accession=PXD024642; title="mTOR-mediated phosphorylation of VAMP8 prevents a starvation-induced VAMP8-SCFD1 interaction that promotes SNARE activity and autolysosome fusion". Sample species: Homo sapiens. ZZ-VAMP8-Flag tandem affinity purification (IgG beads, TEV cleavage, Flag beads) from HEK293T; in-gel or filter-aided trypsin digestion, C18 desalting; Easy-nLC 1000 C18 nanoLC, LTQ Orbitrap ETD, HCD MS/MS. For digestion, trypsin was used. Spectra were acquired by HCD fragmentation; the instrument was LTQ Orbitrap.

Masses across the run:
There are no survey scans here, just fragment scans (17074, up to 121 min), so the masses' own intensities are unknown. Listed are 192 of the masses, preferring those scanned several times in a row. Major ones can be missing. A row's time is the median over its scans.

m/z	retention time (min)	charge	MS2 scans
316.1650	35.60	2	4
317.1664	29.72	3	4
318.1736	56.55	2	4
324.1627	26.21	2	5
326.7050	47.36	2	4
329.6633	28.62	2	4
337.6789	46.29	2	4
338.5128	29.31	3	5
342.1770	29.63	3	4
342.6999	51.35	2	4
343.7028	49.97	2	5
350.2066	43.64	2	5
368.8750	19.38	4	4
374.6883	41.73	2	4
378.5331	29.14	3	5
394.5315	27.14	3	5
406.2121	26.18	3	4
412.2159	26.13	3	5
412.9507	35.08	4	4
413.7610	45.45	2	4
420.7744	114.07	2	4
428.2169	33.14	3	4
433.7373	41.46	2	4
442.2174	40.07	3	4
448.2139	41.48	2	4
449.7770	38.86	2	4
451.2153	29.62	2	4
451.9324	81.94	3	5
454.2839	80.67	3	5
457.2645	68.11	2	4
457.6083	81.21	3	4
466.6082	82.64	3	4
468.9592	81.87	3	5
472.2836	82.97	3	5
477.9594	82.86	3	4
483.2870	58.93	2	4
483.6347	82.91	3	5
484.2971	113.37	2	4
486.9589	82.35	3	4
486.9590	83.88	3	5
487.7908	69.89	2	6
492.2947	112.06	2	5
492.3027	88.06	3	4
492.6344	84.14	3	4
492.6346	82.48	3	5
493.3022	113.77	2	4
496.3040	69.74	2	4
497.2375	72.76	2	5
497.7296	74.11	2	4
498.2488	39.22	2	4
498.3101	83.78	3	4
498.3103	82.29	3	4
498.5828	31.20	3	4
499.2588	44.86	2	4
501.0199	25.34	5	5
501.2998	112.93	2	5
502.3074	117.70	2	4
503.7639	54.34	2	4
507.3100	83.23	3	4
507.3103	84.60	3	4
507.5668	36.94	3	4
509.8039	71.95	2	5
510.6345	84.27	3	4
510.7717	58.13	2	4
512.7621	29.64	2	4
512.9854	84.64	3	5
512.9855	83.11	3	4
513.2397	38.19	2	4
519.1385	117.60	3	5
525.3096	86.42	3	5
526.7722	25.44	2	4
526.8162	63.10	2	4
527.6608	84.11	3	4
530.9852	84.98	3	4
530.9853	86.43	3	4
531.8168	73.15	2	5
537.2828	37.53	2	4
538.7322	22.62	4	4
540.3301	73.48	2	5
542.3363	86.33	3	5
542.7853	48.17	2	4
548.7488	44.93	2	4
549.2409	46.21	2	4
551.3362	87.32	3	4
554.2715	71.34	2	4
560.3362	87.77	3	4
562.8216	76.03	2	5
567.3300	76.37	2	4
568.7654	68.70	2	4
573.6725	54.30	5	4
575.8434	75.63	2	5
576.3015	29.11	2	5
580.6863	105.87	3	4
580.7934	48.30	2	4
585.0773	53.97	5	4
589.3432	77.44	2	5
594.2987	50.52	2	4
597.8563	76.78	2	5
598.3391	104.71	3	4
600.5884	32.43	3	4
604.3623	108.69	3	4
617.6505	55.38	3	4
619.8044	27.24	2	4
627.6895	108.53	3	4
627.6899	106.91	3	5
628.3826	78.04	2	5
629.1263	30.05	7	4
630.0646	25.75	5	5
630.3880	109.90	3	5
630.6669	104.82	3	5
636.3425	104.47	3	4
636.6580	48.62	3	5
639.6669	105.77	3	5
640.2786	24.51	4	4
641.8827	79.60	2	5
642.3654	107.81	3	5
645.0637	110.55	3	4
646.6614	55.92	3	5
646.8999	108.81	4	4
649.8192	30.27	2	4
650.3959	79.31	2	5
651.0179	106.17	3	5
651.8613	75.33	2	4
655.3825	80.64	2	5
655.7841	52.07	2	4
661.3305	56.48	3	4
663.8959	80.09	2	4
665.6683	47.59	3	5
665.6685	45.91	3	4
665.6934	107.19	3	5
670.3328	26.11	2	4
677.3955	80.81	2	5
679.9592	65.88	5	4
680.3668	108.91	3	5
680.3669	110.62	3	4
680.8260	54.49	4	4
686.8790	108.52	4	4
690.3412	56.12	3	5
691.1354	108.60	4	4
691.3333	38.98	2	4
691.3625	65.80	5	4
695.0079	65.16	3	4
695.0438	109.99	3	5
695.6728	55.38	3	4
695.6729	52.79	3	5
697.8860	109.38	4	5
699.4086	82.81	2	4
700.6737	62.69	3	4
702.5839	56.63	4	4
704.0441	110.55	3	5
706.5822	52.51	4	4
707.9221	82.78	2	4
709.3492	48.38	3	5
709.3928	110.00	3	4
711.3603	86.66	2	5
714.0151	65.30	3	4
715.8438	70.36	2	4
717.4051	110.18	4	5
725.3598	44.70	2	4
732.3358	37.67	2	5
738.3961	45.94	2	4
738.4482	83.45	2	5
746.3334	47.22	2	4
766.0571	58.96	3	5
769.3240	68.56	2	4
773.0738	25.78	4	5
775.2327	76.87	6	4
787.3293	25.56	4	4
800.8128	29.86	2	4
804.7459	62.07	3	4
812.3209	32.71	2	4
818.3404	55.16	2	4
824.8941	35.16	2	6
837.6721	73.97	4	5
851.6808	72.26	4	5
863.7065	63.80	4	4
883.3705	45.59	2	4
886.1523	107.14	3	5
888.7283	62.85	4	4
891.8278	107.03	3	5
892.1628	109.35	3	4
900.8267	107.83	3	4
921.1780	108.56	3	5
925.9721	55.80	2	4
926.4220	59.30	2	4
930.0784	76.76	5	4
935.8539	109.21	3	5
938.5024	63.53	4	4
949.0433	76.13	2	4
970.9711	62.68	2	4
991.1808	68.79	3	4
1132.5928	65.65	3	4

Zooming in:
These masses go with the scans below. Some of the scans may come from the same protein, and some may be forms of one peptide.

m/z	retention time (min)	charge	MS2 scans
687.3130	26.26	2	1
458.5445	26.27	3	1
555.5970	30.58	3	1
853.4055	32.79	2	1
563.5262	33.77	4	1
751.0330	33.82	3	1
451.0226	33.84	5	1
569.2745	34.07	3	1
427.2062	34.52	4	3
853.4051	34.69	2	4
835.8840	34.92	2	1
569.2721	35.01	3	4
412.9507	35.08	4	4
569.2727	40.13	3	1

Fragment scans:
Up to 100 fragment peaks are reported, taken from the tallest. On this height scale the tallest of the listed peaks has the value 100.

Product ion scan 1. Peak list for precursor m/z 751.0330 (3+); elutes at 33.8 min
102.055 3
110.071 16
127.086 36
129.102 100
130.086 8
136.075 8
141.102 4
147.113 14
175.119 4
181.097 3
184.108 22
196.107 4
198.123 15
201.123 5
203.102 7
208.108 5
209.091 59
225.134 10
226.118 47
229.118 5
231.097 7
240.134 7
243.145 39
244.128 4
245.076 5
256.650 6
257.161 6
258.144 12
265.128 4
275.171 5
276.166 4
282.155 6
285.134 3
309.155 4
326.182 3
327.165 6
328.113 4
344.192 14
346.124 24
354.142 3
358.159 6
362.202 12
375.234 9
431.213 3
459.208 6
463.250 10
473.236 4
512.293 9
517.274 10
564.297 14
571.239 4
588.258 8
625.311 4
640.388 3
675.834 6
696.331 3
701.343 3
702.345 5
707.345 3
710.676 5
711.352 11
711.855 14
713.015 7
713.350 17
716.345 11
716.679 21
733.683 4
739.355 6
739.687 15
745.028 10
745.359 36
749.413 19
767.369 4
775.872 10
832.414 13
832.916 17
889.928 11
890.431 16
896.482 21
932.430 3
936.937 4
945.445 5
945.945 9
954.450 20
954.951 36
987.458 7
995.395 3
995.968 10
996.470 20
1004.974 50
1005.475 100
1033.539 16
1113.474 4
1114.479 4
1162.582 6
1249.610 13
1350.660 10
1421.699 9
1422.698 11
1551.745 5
Putative peptide: NKTEDLEATSEHFK[Carbamidomethyl]TTSQK - 90%
Interpreted peaks: y1 +K 147.113 | y2 +Q 275.171 | y3 +S 362.202 | y4 +T 463.250 | y5 +T 564.297 | y6 +K[Carbamidomethyl] 749.413 | y7 +F 896.482 | y8 +H 1033.539 | y8 2+ 517.274 | y9 +E 1162.582 | y10 +S 1249.610 | y10 2+ 625.311 | y11 +T 1350.660 | y11 2+ 675.834 | y12 +A 1421.699 | y12 2+ 711.352 | y13 2+ +E 775.872 | y14 2+ +L 832.414 | y15 2+ +D 889.928 | y16 2+ +E 954.450 | y17 2+ +T 1004.974 | y18 3+ +K 713.015 | b2 +NK 243.145 | b3 +T 344.192 | b4 +E 473.236 | b5 +D 588.258 | b6 +L 701.343 | b16 2+ 945.445 | y1-H2O 129.102 | y1-NH3 130.086 | y2-H2O 257.161 | y2-NH3 258.144 | y12-H2O 2+ 702.345 | y16-NH3 2+ 945.945 | y17-H2O 2+ 995.968 | b2-H2O 225.134 | b2-NH3 226.118 | b3-H2O 326.182 | b3-NH3 327.165 | b5-NH3 571.239 | b16-NH3 2+ 936.937 | precursor-H2O 3+ 745.028 | precursor-NH3 3+ 745.359 | DL-CO internal 201.123 | TT internal 203.102 | DL internal 229.118 | TE internal 231.097 | ED internal 245.076 | HF internal 285.134 | TED-H2O internal 328.113 | TED internal 346.124 | SEH internal 354.142 | EDL internal 358.159 | TEDL internal 459.208 | imm E 102.055 | imm H 110.071 | y12 2+ iso1 711.855 | y14 2+ iso1 832.916 | y15 2+ iso1 890.431 | y16 2+ iso1 954.951 | y17-H2O 2+ iso1 996.470 | y17 2+ iso1 1005.475 | y12 iso1 1422.698

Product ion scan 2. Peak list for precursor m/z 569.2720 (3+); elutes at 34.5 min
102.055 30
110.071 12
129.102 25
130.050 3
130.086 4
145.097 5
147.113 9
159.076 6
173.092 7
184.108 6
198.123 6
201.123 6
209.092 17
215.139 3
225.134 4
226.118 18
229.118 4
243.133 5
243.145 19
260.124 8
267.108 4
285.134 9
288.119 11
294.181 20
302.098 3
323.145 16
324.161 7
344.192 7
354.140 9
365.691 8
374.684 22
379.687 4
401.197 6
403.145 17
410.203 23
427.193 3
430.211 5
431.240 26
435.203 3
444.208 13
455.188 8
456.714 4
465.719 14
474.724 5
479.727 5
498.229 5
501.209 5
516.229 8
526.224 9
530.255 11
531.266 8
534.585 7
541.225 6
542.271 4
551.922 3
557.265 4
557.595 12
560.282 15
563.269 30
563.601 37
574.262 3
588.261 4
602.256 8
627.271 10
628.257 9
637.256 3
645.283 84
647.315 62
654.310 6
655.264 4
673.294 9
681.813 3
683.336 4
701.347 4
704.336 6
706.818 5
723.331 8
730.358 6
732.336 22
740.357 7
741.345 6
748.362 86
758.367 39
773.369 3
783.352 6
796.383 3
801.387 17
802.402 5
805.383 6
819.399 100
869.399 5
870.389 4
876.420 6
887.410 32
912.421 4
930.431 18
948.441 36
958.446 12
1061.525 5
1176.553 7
Against scan 1, the neutral mass is about 545.28 Da lighter. Shared peaks include that scan's b2, b3 and y1. Moved by the same mass, divided by the ion's charge: scan 1's y16 2+ to 681.813 (y11 2+ here), y17 2+ to 732.336 (y12 2+ here).
Putative peptide: NKTE[Carbamidomethyl]DLEATSEHFK - 90%
Interpreted peaks: y1 +K 147.113 | y2 +F 294.181 | y3 +H 431.240 | y4 +E 560.282 | y5 +S 647.315 | y5 2+ 324.161 | y6 +T 748.362 | y6 2+ 374.684 | y7 +A 819.399 | y7 2+ 410.203 | y8 +E 948.441 | y8 2+ 474.724 | y9 +L 1061.525 | y9 2+ 531.266 | y10 +D 1176.553 | y11 2+ +E[Carbamidomethyl] 681.813 | y12 2+ +T 732.336 | y13 2+ +K 796.383 | b2 +NK 243.145 | b3 +T 344.192 | b4 +E[Carbamidomethyl] 530.255 | b5 +D 645.283 | b5 2+ 323.145 | b6 +L 758.367 | b6 2+ 379.687 | b7 +E 887.410 | b7 2+ 444.208 | b8 +A 958.446 | b8 2+ 479.727 | b12 2+ 706.818 | y1-H2O 129.102 | y1-NH3 130.086 | y4-H2O 542.271 | y6-H2O 730.358 | y7-H2O 801.387 | y7-H2O 2+ 401.197 | y8-H2O 930.431 | y8-H2O 2+ 465.719 | y11-NH3 2+ 673.294 | y12-H2O 2+ 723.331 | b2-H2O 225.134 | b2-NH3 226.118 | b5-H2O 627.271 | b5-NH3 628.257 | b6-H2O 740.357 | b6-NH3 741.345 | b7-H2O 869.399 | b7-NH3 870.389 | b7-H2O 2+ 435.203 | precursor-H2O 3+ 563.269 | precursor-NH3 3+ 563.601 | AT-CO internal 145.097 | AT internal 173.092 | DL-CO internal 201.123 | LE-CO internal 215.139 | DL internal 229.118 | LE internal 243.133 | ATS internal 260.124 | EH internal 267.108 | HF internal 285.134 | TE[Carbamidomethyl] internal 288.119 | E[Carbamidomethyl]D internal 302.098 | SEH internal 354.140 | TE[Carbamidomethyl]D internal 403.145 | TSEH internal 455.188 | SEHF internal 501.209 | TE[Carbamidomethyl]DL internal 516.229 | imm E 102.055 | imm H 110.071

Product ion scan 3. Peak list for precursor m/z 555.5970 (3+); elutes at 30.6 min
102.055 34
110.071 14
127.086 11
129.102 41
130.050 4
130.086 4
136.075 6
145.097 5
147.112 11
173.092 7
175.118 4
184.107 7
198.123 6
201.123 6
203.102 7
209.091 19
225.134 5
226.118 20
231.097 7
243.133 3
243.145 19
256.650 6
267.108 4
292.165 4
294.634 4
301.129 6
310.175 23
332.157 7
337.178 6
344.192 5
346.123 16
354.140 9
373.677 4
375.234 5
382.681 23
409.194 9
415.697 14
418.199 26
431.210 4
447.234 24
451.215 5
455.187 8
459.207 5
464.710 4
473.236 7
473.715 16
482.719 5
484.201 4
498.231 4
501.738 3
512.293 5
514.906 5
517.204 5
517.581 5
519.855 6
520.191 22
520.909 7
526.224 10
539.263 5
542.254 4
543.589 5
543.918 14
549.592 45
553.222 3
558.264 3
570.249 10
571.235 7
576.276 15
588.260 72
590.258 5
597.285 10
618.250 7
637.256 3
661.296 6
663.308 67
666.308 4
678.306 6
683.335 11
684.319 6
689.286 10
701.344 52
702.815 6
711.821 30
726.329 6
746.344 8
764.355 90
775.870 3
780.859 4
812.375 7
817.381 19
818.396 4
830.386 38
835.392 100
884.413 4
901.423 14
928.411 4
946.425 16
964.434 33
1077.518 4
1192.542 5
Putative peptide: unknown

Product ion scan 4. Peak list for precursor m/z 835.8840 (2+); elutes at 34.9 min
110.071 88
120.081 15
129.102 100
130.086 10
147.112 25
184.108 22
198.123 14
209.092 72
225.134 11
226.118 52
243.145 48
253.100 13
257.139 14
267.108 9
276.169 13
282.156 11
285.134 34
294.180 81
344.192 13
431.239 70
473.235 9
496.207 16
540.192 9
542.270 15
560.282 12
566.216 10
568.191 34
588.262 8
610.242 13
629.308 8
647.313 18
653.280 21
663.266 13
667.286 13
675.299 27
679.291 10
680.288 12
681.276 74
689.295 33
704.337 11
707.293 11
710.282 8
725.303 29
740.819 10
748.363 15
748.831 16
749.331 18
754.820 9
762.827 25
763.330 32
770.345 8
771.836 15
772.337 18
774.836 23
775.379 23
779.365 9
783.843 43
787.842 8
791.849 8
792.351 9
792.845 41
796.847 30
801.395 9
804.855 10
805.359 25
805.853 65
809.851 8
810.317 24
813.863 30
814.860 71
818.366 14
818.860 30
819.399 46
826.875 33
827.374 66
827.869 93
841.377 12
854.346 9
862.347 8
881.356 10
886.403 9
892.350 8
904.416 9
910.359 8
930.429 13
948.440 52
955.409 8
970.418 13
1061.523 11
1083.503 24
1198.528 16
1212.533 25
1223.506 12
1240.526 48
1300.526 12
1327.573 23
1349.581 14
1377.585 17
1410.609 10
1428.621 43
Relative to scan 2, the neutral mass is about 35.04 Da lighter. The peaks in common include scan 2's b3, y1, y2, y3, y4, y5, y6 and y7. Shifted by that mass, divided by the ion's charge: that scan's b12 2+ to 689.295.
Putative peptide: NKTEDLEATSEHFK, carrying a sodium ion in place of a proton (+21.982 Da) at an undetermined site - 90%
Interpreted peaks: y1 +K 147.112 | y2 +F 294.180 | y3 +H 431.239 | y4 +E 560.282 | y5 +S 647.313 | y6 +T 748.363 | y7 +A 819.399 | y8 +E[Cation:Na] 970.418 | y9 +L 1083.503 | y10 +D 1198.528 | y11 +E 1327.573 | y12 +T 1428.621 | b2 +NK 243.145 | b3 +T 344.192 | b4 +E 473.235 | b5 +D 588.262 | b11 1240.526 | b12 +H 1377.585 | b12 2+ 689.295 | b13 2+ +F 762.827 | y1-H2O 129.102 | y1-NH3 130.086 | y2-H2O 276.169 | y4-H2O 542.270 | y5-H2O 629.308 | y12-H2O 1410.609 | y13-NH3 2+ 770.345 | b2-H2O 225.134 | b2-NH3 226.118 | b11-NH3 1223.506 | b12-H2O 2+ 680.288 | a11 1212.533 | precursor-H2O 2+ 826.875 | precursor-NH3 2+ 827.374 | imm H 110.071 | imm F 120.081 | b13 2+ iso1 763.330 | precursor-NH3 2+ iso1 827.869

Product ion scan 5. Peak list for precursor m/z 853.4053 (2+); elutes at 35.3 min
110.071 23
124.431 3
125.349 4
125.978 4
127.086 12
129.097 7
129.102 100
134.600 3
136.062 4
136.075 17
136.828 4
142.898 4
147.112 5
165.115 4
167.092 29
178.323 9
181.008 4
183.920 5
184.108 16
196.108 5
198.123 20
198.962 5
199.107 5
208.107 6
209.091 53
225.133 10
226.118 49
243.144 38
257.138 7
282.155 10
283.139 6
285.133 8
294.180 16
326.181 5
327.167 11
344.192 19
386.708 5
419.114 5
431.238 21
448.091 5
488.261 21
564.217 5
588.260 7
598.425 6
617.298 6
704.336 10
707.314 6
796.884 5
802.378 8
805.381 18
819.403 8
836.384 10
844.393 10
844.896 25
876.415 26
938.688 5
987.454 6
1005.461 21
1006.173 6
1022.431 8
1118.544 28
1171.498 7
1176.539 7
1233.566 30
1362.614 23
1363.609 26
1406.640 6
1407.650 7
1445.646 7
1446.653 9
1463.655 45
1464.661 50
Putative peptide: NKTEDLEATSE[Carbamidomethyl]HFK - 45% or NKTEDLEATSEH[Carbamidomethyl]FK - 30%
The site of the modification is ambiguous.
Interpreted peaks (first sequence): y1 +K 147.112 | y2 +F 294.180 | y3 +H 431.238 | y4 +E[Carbamidomethyl] 617.298 | y5 +S 704.336 | y6 +T 805.381 | y7 +A 876.415 | y8 +E 1005.461 | y9 +L 1118.544 | y10 +D 1233.566 | y11 +E 1362.614 | y12 +T 1463.655 | b2 +NK 243.144 | b3 +T 344.192 | b5 +ED 588.260 | y1-H2O 129.102 | y8-H2O 987.454 | y12-H2O 1445.646 | b2-H2O 225.133 | b2-NH3 226.118 | b3-H2O 326.181 | b3-NH3 327.167 | precursor-H2O 2+ 844.393 | precursor-NH3 2+ 844.896 | HF-CO internal 257.138 | HF internal 285.133 | imm H 110.071 | y11 iso1 1363.609 | y12-H2O iso1 1446.653 | y12 iso1 1464.661

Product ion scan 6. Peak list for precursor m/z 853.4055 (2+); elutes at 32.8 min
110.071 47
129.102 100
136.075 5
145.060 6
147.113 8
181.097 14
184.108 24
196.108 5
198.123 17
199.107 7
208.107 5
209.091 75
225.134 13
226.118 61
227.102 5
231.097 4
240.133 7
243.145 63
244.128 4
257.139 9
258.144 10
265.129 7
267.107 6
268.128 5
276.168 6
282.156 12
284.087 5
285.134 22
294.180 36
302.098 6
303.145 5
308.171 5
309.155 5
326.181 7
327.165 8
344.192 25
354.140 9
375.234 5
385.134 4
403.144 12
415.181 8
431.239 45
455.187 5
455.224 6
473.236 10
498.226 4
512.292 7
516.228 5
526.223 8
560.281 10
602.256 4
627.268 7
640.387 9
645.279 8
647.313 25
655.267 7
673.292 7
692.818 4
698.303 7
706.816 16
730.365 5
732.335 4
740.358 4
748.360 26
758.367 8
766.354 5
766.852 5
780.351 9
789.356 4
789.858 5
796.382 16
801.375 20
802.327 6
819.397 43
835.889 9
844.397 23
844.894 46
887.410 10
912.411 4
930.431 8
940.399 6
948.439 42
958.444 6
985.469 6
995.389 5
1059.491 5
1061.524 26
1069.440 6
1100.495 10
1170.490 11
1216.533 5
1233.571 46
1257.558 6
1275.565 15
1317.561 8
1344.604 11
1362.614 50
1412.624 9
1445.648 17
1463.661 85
Same neutral mass as scan 2, at another charge, but 2 min earlier. A modification may sit on another residue here, which would move the fragments between the two sites. The peaks in common include scan 2's y4, y5, y6, y7, y8, y9, y12 2+ and y13 2+.
Putative peptide: NKTED[Carbamidomethyl]LEATSEHFK - 90%
Interpreted peaks: y1 +K 147.113 | y2 +F 294.180 | y3 +H 431.239 | y4 +E 560.281 | y5 +S 647.313 | y6 +T 748.360 | y7 +A 819.397 | y8 +E 948.439 | y9 +L 1061.524 | y10 +D[Carbamidomethyl] 1233.571 | y11 +E 1362.614 | y12 +T 1463.661 | y12 2+ 732.335 | y13 2+ +K 796.382 | b2 +NK 243.145 | b3 +T 344.192 | b4 +E 473.236 | b5 +D[Carbamidomethyl] 645.279 | b6 +L 758.367 | b7 +E 887.410 | b8 +A 958.444 | b9 +T 1059.491 | b11 +SE 1275.565 | b12 +H 1412.624 | b12 2+ 706.816 | b13 2+ +F 780.351 | y1-H2O 129.102 | y2-H2O 276.168 | y8-H2O 930.431 | y11-H2O 1344.604 | y11-NH3 2+ 673.292 | y12-H2O 1445.648 | b2-H2O 225.134 | b2-NH3 226.118 | b3-H2O 326.181 | b3-NH3 327.165 | b4-H2O 455.224 | b5-H2O 627.268 | b6-H2O 740.358 | b11-H2O 1257.558 | b12-NH3 2+ 698.303 | precursor-H2O 2+ 844.397 | precursor-NH3 2+ 844.894 | TE internal 231.097 | HF-CO internal 257.139 | EH internal 267.107 | ED[Carbamidomethyl]-H2O internal 284.087 | HF internal 285.134 | ED[Carbamidomethyl] internal 302.098 | SEH internal 354.140 | TED[Carbamidomethyl]-H2O internal 385.134 | TED[Carbamidomethyl] internal 403.144 | ED[Carbamidomethyl]L internal 415.181 | TSEH internal 455.187 | TED[Carbamidomethyl]L internal 516.228 | imm H 110.071

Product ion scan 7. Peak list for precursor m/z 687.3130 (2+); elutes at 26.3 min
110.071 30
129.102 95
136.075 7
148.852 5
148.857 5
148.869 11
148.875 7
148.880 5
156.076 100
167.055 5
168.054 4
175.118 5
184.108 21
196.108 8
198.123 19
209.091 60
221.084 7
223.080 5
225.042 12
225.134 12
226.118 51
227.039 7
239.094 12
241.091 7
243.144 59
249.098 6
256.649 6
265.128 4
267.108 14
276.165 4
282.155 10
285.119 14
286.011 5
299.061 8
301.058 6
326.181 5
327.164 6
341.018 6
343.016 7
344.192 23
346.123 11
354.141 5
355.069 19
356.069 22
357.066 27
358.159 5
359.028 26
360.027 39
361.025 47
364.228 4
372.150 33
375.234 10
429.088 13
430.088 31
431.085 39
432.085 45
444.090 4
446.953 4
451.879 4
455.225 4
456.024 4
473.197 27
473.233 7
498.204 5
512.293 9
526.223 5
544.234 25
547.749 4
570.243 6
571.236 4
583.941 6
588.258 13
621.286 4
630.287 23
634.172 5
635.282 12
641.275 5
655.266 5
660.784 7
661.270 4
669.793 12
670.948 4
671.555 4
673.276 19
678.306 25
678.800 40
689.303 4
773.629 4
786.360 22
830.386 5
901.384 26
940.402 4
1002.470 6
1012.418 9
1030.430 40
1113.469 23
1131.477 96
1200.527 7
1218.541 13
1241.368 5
Compared with scan 2, this peptide measures about 332.18 Da lighter. The peaks in common include scan 2's b2 and b3. Moved by the same mass, divided by the ion's charge: scan 2's y13 2+ to 630.287 (y11 2+ here).
Putative peptide: NKTEDLEATSEH - 99%
Interpreted peaks: y1 +H 156.076 | y2 +E 285.119 | y3 +S 372.150 | y4 +T 473.197 | y5 +A 544.234 | y6 +E 673.276 | y7 +L 786.360 | y8 +D 901.384 | y9 +E 1030.430 | y10 +T 1131.477 | y11 2+ +K 630.287 | b2 +NK 243.144 | b3 +T 344.192 | b4 +E 473.233 | b5 +D 588.258 | b7 +LE 830.386 | b9 +AT 1002.470 | b11 +SE 1218.541 | y2-H2O 267.108 | y3-H2O 354.141 | y5-H2O 526.223 | y6-H2O 655.266 | y9-H2O 1012.418 | y10-H2O 1113.469 | y11-H2O 2+ 621.286 | b2-H2O 225.134 | b2-NH3 226.118 | b3-H2O 326.181 | b3-NH3 327.164 | b4-H2O 455.225 | b5-NH3 571.236 | b11-H2O 1200.527 | precursor-H2O 2+ 678.306 | precursor-NH3 2+ 678.800 | TED internal 346.123 | EDL internal 358.159 | imm H 110.071

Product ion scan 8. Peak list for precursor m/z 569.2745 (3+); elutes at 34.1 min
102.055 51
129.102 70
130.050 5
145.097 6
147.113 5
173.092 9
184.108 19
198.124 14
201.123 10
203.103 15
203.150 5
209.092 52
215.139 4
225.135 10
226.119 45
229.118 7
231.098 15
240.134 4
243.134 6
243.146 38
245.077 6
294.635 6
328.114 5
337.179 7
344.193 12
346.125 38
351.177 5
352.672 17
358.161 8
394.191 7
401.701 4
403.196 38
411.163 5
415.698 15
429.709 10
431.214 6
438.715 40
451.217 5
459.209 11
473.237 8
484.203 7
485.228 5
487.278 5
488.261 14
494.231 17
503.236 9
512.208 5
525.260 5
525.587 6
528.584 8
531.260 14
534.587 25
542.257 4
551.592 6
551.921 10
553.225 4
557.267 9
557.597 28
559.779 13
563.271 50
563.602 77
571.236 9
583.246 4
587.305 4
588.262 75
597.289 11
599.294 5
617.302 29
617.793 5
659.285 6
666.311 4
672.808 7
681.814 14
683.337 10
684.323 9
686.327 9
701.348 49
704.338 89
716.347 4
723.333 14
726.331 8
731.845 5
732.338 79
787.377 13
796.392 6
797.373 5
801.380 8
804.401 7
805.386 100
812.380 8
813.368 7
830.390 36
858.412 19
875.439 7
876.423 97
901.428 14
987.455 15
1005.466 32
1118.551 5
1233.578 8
Same neutral mass as scan 6, in a different charge state. A modification may sit on another residue here, which would move the fragments between the two sites. Shared peaks include that scan's b2, b3, b4, y1, y10, y12 2+ and y13 2+.
Putative peptide: NKTEDLEATSEH[Carbamidomethyl]FK - 70%
Interpreted peaks: y1 +K 147.113 | y3 +H[Carbamidomethyl]F 488.261 | y4 +E 617.302 | y5 +S 704.338 | y5 2+ 352.672 | y6 +T 805.386 | y6 2+ 403.196 | y7 +A 876.423 | y7 2+ 438.715 | y8 +E 1005.466 | y8 2+ 503.236 | y9 +L 1118.551 | y9 2+ 559.779 | y10 +D 1233.578 | y11 2+ +E 681.814 | y12 2+ +T 732.338 | y13 2+ +K 796.392 | y13 3+ 531.260 | b2 +NK 243.146 | b3 +T 344.193 | b4 +E 473.237 | b5 +D 588.262 | b5 2+ 294.635 | b6 +L 701.348 | b6 2+ 351.177 | b7 +E 830.390 | b7 2+ 415.698 | b8 +A 901.428 | b8 2+ 451.217 | y1-H2O 129.102 | y4-H2O 599.294 | y5-H2O 686.327 | y6-H2O 787.377 | y6-H2O 2+ 394.191 | y7-H2O 858.412 | y7-H2O 2+ 429.709 | y8-H2O 987.455 | y8-H2O 2+ 494.231 | y11-H2O 2+ 672.808 | y12-H2O 2+ 723.333 | b2-H2O 225.135 | b2-NH3 226.119 | b5-NH3 571.236 | b6-H2O 683.337 | b6-NH3 684.323 | b7-H2O 812.380 | b7-NH3 813.368 | precursor-H2O 3+ 563.271 | precursor-NH3 3+ 563.602 | AT-CO internal 145.097 | AT internal 173.092 | DL-CO internal 201.123 | TE-CO internal 203.103 | LE-CO internal 215.139 | DL internal 229.118 | TE internal 231.098 | LE internal 243.134 | ED internal 245.077 | TED-H2O internal 328.114 | TED internal 346.125 | EDL internal 358.161 | SEH[Carbamidomethyl] internal 411.163 | TEDL internal 459.209 | TSEH[Carbamidomethyl] internal 512.208 | imm E 102.055

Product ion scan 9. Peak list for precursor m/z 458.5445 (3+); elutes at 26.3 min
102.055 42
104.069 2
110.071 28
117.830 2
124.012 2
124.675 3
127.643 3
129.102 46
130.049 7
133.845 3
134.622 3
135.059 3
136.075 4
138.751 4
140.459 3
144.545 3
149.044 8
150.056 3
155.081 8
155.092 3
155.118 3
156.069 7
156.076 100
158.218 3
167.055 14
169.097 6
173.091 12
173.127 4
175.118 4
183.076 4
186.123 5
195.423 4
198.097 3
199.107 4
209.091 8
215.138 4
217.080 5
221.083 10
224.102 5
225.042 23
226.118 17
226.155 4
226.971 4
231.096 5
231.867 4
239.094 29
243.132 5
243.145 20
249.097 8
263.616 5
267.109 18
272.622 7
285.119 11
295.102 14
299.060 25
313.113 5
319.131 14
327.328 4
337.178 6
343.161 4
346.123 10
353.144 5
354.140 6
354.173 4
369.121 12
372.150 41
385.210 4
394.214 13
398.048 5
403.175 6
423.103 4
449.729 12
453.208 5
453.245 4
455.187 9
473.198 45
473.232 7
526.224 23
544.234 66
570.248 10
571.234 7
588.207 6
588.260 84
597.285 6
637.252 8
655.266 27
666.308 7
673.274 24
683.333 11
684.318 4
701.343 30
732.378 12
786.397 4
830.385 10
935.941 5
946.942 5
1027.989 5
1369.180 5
Same neutral mass as scan 7, at another charge and at about the same time. The peaks in common include scan 7's b5, b7, y1, y2, y3, y4, y5 and y6.
Putative peptide: NKTEDLEATSEH - 98%
Interpreted peaks: y1 +H 156.076 | y2 +E 285.119 | y3 +S 372.150 | y4 +T 473.198 | y5 +A 544.234 | y5 2+ 272.622 | y6 +E 673.274 | b2 +NK 243.145 | b4 +TE 473.232 | b5 +D 588.260 | b6 +L 701.343 | b7 +E 830.385 | y2-H2O 267.109 | y3-H2O 354.140 | y4-H2O 455.187 | y5-H2O 526.224 | y5-H2O 2+ 263.616 | y6-H2O 655.266 | b2-NH3 226.118 | b5-H2O 570.248 | b5-NH3 571.234 | b6-H2O 683.333 | b6-NH3 684.318 | AT-H2O internal 155.081 | AT internal 173.091 | LE-CO internal 215.138 | SE internal 217.080 | TE internal 231.096 | LE internal 243.132 | TED internal 346.123 | imm E 102.055 | imm H 110.071

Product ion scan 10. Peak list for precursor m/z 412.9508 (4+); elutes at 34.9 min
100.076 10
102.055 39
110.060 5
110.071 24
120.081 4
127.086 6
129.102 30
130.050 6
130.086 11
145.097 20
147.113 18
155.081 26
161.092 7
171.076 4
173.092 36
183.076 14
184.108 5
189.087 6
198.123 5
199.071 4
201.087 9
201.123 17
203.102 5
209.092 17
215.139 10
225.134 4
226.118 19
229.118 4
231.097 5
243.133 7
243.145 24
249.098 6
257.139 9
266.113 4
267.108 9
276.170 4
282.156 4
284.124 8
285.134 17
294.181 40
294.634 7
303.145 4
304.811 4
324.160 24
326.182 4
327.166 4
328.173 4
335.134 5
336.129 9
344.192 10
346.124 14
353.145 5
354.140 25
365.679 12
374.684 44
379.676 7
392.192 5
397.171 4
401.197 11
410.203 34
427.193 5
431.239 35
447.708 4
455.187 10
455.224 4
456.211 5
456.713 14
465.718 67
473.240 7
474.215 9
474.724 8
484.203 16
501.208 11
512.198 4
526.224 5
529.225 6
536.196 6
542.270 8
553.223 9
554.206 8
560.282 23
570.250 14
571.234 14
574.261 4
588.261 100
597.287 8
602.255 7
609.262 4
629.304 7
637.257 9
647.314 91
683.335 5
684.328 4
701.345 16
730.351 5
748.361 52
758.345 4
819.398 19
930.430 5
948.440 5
Relative to scan 2, this peptide measures about 57.02 Da lighter. Shared peaks include that scan's y5, y5 2+, y6, y6 2+, y7, y7 2+, y8 and y8 2+. Moved by the same mass, divided by the ion's charge: that scan's b5 to 588.261, b5 2+ to 294.634, b6 to 701.345.
Putative peptide: NKTEDLEATSEHFK - 98%
Interpreted peaks: y1 +K 147.113 | y2 +F 294.181 | y3 +H 431.239 | y4 +E 560.282 | y5 +S 647.314 | y5 2+ 324.160 | y6 +T 748.361 | y6 2+ 374.684 | y7 +A 819.398 | y7 2+ 410.203 | y8 +E 948.440 | y8 2+ 474.724 | b2 +NK 243.145 | b3 +T 344.192 | b5 +ED 588.261 | b5 2+ 294.634 | b6 +L 701.345 | y1-H2O 129.102 | y1-NH3 130.086 | y2-H2O 276.170 | y4-H2O 542.270 | y5-H2O 629.304 | y6-H2O 730.351 | y6-H2O 2+ 365.679 | y7-H2O 2+ 401.197 | y8-H2O 930.430 | y8-H2O 2+ 465.718 | b2-H2O 225.134 | b2-NH3 226.118 | b3-H2O 326.182 | b3-NH3 327.166 | b4-H2O 455.224 | b4-NH3 456.211 | b5-H2O 570.250 | b5-NH3 571.234 | b6-H2O 683.335 | AT-CO internal 145.097 | AT-H2O internal 155.081 | TS-CO internal 161.092 | TS-H2O internal 171.076 | AT internal 173.092 | EA-H2O internal 183.076 | TS internal 189.087 | EA internal 201.087 | DL-CO internal 201.123 | TE-CO internal 203.102 | LE-CO internal 215.139 | DL internal 229.118 | TE internal 231.097 | LE internal 243.133 | EH-H2O internal 249.098 | HF-CO internal 257.139 | EH internal 267.108 | HF internal 285.134 | SEH-H2O internal 336.129 | TED internal 346.124 | SEH internal 354.140 | TSEH internal 455.187 | KTED internal 474.215 | SEHF internal 501.208 | imm E 102.055 | imm H 110.071 | imm F 120.081

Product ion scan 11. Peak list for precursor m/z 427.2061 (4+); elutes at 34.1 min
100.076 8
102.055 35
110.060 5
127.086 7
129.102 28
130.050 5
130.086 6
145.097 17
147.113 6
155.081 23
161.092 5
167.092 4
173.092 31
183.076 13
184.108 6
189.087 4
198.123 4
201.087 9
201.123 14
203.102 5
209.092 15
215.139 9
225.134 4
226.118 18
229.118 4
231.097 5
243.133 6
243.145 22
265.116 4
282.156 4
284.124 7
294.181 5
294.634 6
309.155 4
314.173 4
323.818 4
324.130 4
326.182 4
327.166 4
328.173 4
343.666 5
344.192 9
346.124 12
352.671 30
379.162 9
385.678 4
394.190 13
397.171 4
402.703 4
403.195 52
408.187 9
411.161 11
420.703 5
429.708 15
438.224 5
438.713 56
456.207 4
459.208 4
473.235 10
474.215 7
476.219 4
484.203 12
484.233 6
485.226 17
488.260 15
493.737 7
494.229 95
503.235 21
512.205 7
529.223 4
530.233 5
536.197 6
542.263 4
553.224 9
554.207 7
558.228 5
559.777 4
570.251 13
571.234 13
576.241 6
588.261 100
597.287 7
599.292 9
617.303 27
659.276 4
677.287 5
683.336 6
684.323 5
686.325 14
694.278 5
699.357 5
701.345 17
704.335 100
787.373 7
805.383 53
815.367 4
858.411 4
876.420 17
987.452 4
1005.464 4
The same neutral mass as scan 2, in a different charge state and at about the same time. A modification may sit on another residue here, which would move the fragments between the two sites. Shared peaks include scan 2's b2, b3, y1 and y2.
Putative peptide: NKTEDLEATSEH[Carbamidomethyl]FK - 85%
Interpreted peaks: y1 +K 147.113 | y2 +F 294.181 | y3 +H[Carbamidomethyl] 488.260 | y4 +E 617.303 | y4 2+ 309.155 | y5 +S 704.335 | y5 2+ 352.671 | y6 +T 805.383 | y6 2+ 403.195 | y7 +A 876.420 | y7 2+ 438.713 | y8 +E 1005.464 | y8 2+ 503.235 | y9 2+ +L 559.777 | b2 +NK 243.145 | b3 +T 344.192 | b4 +E 473.235 | b5 +D 588.261 | b5 2+ 294.634 | b6 +L 701.345 | y1-H2O 129.102 | y1-NH3 130.086 | y4-H2O 599.292 | y5-H2O 686.325 | y5-H2O 2+ 343.666 | y6-H2O 787.373 | y6-H2O 2+ 394.190 | y7-H2O 858.411 | y7-H2O 2+ 429.708 | y8-H2O 987.452 | y8-H2O 2+ 494.229 | b2-H2O 225.134 | b2-NH3 226.118 | b3-H2O 326.182 | b3-NH3 327.166 | b4-NH3 456.207 | b5-H2O 570.251 | b5-NH3 571.234 | b6-H2O 683.336 | b6-NH3 684.323 | AT-CO internal 145.097 | AT-H2O internal 155.081 | TS-CO internal 161.092 | AT internal 173.092 | EA-H2O internal 183.076 | TS internal 189.087 | EA internal 201.087 | DL-CO internal 201.123 | TE-CO internal 203.102 | LE-CO internal 215.139 | DL internal 229.118 | TE internal 231.097 | LE internal 243.133 | LEA internal 314.173 | EH[Carbamidomethyl] internal 324.130 | TED internal 346.124 | SEH[Carbamidomethyl] internal 411.161 | TEDL internal 459.208 | KTED internal 474.215 | TSEH[Carbamidomethyl] internal 512.205 | SEH[Carbamidomethyl]F internal 558.228 | imm E 102.055

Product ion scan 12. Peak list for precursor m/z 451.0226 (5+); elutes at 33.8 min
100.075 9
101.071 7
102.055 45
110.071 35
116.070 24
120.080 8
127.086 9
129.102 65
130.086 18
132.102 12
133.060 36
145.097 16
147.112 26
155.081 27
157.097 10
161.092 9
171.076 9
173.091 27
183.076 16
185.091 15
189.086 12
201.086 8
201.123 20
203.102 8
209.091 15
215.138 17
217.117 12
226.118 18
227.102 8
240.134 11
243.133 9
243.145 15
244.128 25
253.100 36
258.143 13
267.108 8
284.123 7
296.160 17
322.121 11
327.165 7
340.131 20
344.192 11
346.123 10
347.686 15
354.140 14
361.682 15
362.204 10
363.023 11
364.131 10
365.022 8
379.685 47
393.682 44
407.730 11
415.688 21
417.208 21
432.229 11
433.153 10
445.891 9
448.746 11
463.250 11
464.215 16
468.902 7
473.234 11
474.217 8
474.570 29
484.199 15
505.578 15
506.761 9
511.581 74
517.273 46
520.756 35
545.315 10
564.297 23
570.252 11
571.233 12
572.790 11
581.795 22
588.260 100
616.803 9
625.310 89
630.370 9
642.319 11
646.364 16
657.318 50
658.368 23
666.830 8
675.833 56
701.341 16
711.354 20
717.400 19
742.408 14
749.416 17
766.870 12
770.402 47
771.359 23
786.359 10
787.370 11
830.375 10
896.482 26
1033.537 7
Same neutral mass as scan 1, in a different charge state and at about the same time. The peaks in common include that scan's y5, y6, y7, y8, y8 2+, y10 2+, y11 2+ and y12 2+.
Putative peptide: NKTEDLEATSEHFK[Carbamidomethyl]TTSQK - 90%
Interpreted peaks: y1 +K 147.112 | y3 +SQ 362.204 | y4 +T 463.250 | y5 +T 564.297 | y6 +K[Carbamidomethyl] 749.416 | y7 +F 896.482 | y7 2+ 448.746 | y8 +H 1033.537 | y8 2+ 517.273 | y9 2+ +E 581.795 | y10 2+ +S 625.310 | y10 3+ 417.208 | y11 2+ +T 675.833 | y12 2+ +A 711.354 | y12 3+ 474.570 | b2 +NK 243.145 | b3 +T 344.192 | b4 +E 473.234 | b5 +D 588.260 | b6 +L 701.341 | y1-H2O 129.102 | y1-NH3 130.086 | y2-NH3 258.143 | y3-NH3 2+ 173.091 | y9-H2O 2+ 572.790 | y10-NH3 2+ 616.803 | y11-H2O 2+ 666.830 | y13-H2O 2+ 766.870 | b2-NH3 226.118 | b3-NH3 327.165 | b5-H2O 570.252 | b5-NH3 571.233 | TED internal 346.123 | SEH internal 354.140 | KTED internal 474.217 | imm Q 101.071 | imm E 102.055 | imm H 110.071 | imm F 120.080

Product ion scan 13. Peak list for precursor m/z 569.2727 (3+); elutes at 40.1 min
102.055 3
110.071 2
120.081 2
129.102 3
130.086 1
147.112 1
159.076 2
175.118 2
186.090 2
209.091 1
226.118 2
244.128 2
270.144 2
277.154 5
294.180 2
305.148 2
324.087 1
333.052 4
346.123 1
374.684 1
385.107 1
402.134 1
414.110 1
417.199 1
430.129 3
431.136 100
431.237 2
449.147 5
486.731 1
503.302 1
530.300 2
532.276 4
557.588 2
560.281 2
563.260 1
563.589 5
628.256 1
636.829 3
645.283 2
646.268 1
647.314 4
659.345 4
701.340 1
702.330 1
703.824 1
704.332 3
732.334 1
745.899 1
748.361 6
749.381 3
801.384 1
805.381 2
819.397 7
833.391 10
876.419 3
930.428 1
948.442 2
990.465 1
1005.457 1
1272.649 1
Putative peptide: NKTE[Carbamidomethyl]DLEATSEHFK - 40% or NKTED[Carbamidomethyl]LEATSEHFK - 30%
The site of the modification is ambiguous.
Interpreted peaks (first sequence): y1 +K 147.112 | y2 +F 294.180 | y3 +H 431.237 | y4 +E 560.281 | y5 +S 647.314 | y6 +T 748.361 | y6 2+ 374.684 | y7 +A 819.397 | y8 +E 948.442 | y12 2+ 732.334 | b5 645.283 | y1-H2O 129.102 | y1-NH3 130.086 | y2-NH3 277.154 | y7-H2O 801.384 | y8-H2O 930.428 | b2-NH3 226.118 | b5-NH3 628.256 | imm E 102.055 | imm H 110.071 | imm F 120.081

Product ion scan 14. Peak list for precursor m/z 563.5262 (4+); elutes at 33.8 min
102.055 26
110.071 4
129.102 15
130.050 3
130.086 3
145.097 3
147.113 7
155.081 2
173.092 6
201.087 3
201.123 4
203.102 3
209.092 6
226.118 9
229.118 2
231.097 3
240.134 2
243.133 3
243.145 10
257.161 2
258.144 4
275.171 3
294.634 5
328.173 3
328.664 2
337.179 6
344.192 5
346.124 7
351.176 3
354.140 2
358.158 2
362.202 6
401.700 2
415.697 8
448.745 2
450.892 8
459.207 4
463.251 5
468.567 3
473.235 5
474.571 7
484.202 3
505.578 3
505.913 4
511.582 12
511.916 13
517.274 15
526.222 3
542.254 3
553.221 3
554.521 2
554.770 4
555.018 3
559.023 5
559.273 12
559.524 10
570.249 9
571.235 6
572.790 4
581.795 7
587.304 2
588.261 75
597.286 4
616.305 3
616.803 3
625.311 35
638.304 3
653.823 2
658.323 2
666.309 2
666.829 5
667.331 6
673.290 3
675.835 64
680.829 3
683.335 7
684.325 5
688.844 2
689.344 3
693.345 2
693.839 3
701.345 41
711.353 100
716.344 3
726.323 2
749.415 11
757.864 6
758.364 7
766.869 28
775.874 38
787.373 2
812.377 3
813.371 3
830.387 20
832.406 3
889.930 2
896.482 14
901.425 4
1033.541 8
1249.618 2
The same neutral mass as scan 12, at another charge and at about the same time. The peaks in common include scan 12's y7 2+, y8, y8 2+, y9 2+, y10 2+, y11 2+, y12 2+ and y12 3+.
Putative peptide: NKTEDLEATSEHFK[Carbamidomethyl]TTSQK - 75%
Interpreted peaks: y1 +K 147.113 | y2 +Q 275.171 | y3 +S 362.202 | y4 +T 463.251 | y6 +K[Carbamidomethyl]T 749.415 | y7 +F 896.482 | y7 2+ 448.745 | y8 +H 1033.541 | y8 2+ 517.274 | y9 2+ +E 581.795 | y10 +S 1249.618 | y10 2+ 625.311 | y11 2+ +T 675.835 | y11 3+ 450.892 | y12 2+ +A 711.353 | y12 3+ 474.571 | y13 2+ +E 775.874 | y15 2+ +DL 889.930 | b2 +NK 243.145 | b3 +T 344.192 | b4 +E 473.235 | b5 +D 588.261 | b5 2+ 294.634 | b6 +L 701.345 | b6 2+ 351.176 | b7 +E 830.387 | b7 2+ 415.697 | b8 +A 901.425 | y1-H2O 129.102 | y1-NH3 130.086 | y2-H2O 257.161 | y2-NH3 258.144 | y3-NH3 2+ 173.092 | y9-H2O 2+ 572.790 | y10-H2O 2+ 616.305 | y10-NH3 2+ 616.803 | y11-H2O 2+ 666.829 | y13-H2O 2+ 766.869 | b2-NH3 226.118 | b5-H2O 570.249 | b5-NH3 571.235 | b6-H2O 683.335 | b6-NH3 684.325 | b7-H2O 812.377 | precursor-H2O 4+ 559.023 | precursor-NH3 4+ 559.273 | EA internal 201.087 | DL-CO internal 201.123 | TT internal 203.102 | DL internal 229.118 | TE internal 231.097 | LE internal 243.133 | TED internal 346.124 | SEH internal 354.140 | EDL internal 358.158 | TEDL internal 459.207 | imm E 102.055 | imm H 110.071 | precursor-NH3 4+ iso1 559.524 | y11-H2O 2+ iso1 667.331

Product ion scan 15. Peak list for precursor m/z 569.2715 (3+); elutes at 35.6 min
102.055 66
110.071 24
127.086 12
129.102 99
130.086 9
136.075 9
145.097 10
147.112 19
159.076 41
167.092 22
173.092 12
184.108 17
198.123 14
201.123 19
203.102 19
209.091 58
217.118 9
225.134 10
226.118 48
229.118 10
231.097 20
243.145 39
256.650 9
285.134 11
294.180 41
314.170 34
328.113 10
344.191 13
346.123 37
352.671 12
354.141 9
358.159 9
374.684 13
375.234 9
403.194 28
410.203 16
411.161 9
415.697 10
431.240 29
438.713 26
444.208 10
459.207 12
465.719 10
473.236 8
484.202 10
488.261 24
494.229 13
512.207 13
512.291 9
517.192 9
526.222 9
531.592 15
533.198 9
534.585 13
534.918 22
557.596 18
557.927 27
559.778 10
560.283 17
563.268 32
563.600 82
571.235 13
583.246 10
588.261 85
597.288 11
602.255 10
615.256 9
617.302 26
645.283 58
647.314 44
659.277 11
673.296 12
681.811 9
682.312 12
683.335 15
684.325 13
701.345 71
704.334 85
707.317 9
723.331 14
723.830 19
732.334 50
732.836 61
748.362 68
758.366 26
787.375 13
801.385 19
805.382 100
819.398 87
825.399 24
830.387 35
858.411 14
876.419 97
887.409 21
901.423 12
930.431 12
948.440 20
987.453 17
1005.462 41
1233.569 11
Putative peptide: unknown

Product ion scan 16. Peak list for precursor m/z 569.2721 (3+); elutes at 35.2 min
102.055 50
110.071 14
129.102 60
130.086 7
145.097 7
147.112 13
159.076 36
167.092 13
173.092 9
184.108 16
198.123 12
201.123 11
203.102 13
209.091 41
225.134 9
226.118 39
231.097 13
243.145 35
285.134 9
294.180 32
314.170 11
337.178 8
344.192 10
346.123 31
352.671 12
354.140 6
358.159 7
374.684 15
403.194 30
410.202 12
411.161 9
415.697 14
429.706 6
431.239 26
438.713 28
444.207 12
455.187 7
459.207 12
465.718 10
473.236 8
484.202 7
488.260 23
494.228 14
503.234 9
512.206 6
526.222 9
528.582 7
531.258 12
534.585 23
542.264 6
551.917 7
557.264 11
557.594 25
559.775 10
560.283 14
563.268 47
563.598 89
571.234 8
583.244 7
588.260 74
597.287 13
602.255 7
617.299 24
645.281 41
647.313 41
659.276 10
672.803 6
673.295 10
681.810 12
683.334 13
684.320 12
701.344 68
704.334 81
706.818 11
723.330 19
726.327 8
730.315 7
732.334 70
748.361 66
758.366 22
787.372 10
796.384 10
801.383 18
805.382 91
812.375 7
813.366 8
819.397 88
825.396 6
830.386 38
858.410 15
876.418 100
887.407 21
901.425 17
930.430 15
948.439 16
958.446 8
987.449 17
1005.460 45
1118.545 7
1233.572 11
Putative peptide: NKTEDLEATSE[Carbamidomethyl]HFK - 35% or NKTEDLEATSEH[Carbamidomethyl]FK - 30%
The site of the modification is ambiguous.
Interpreted peaks (first sequence): y1 +K 147.112 | y2 +F 294.180 | y3 +H 431.239 | y4 +E[Carbamidomethyl] 617.299 | y5 +S 704.334 | y5 2+ 352.671 | y6 +T 805.382 | y6 2+ 403.194 | y7 +A 876.418 | y7 2+ 438.713 | y8 +E 1005.460 | y8 2+ 503.234 | y9 +L 1118.545 | y9 2+ 559.775 | y10 +D 1233.572 | y11 2+ +E 681.810 | y12 2+ +T 732.334 | y13 2+ +K 796.384 | y13 3+ 531.258 | b2 +NK 243.145 | b3 +T 344.192 | b4 +E 473.236 | b5 +D 588.260 | b6 +L 701.344 | b7 +E 830.386 | b7 2+ 415.697 | b8 +A 901.425 | b12 2+ 706.818 | y1-H2O 129.102 | y1-NH3 130.086 | y6-H2O 787.372 | y7-H2O 858.410 | y7-H2O 2+ 429.706 | y8-H2O 987.449 | y8-H2O 2+ 494.228 | y11-H2O 2+ 672.803 | y11-NH3 2+ 673.295 | y12-H2O 2+ 723.330 | b2-H2O 225.134 | b2-NH3 226.118 | b5-NH3 571.234 | b6-H2O 683.334 | b6-NH3 684.320 | b7-H2O 812.375 | b7-NH3 813.366 | precursor-H2O 3+ 563.268 | precursor-NH3 3+ 563.598 | AT-CO internal 145.097 | AT internal 173.092 | TE-CO internal 203.102 | TE internal 231.097 | HF internal 285.134 | LEA internal 314.170 | TED internal 346.123 | EDL internal 358.159 | SE[Carbamidomethyl]H internal 411.161 | TEDL internal 459.207 | TSE[Carbamidomethyl]H internal 512.206 | imm E 102.055 | imm H 110.071

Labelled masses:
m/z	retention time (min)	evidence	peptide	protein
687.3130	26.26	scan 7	NKTEDLEATSEH	VAMP8
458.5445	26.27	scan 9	NKTEDLEATSEH	VAMP8
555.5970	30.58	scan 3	unassigned	-
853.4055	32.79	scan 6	NKTED[Carbamidomethyl]LEATSEHFK	VAMP8
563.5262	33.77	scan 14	NKTEDLEATSEHFK[Carbamidomethyl]TTSQK (uncertain)	VAMP8, if the peptide is right
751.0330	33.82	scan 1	NKTEDLEATSEHFK[Carbamidomethyl]TTSQK	VAMP8
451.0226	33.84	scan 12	NKTEDLEATSEHFK[Carbamidomethyl]TTSQK	VAMP8
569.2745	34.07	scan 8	NKTEDLEATSEH[Carbamidomethyl]FK (uncertain)	VAMP8, if the peptide is right
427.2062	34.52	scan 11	NKTEDLEATSEH[Carbamidomethyl]FK	VAMP8
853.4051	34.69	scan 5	NKTEDLEATSE[Carbamidomethyl]HFK (only a guess)	VAMP8, if the peptide is right
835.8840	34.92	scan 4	NKTEDLEATSEHFK + a sodium ion in place of a proton (+21.982 Da) (site open)	VAMP8
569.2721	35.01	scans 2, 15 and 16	NKTE[Carbamidomethyl]DLEATSEHFK	VAMP8
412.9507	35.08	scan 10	NKTEDLEATSEHFK	VAMP8
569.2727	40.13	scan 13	NKTE[Carbamidomethyl]DLEATSEHFK (only a guess)	VAMP8, if the peptide is right

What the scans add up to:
- Scans 1, 2, 4, 6, 7, 9, 10, 11 and 12: 3 peptides of Vesicle-associated membrane protein 8 (VAMP8, Q9BV40). These scans cover residues 46-64 of its 100 residues. Scans 5, 8, 13, 14 and 16 may belong here too.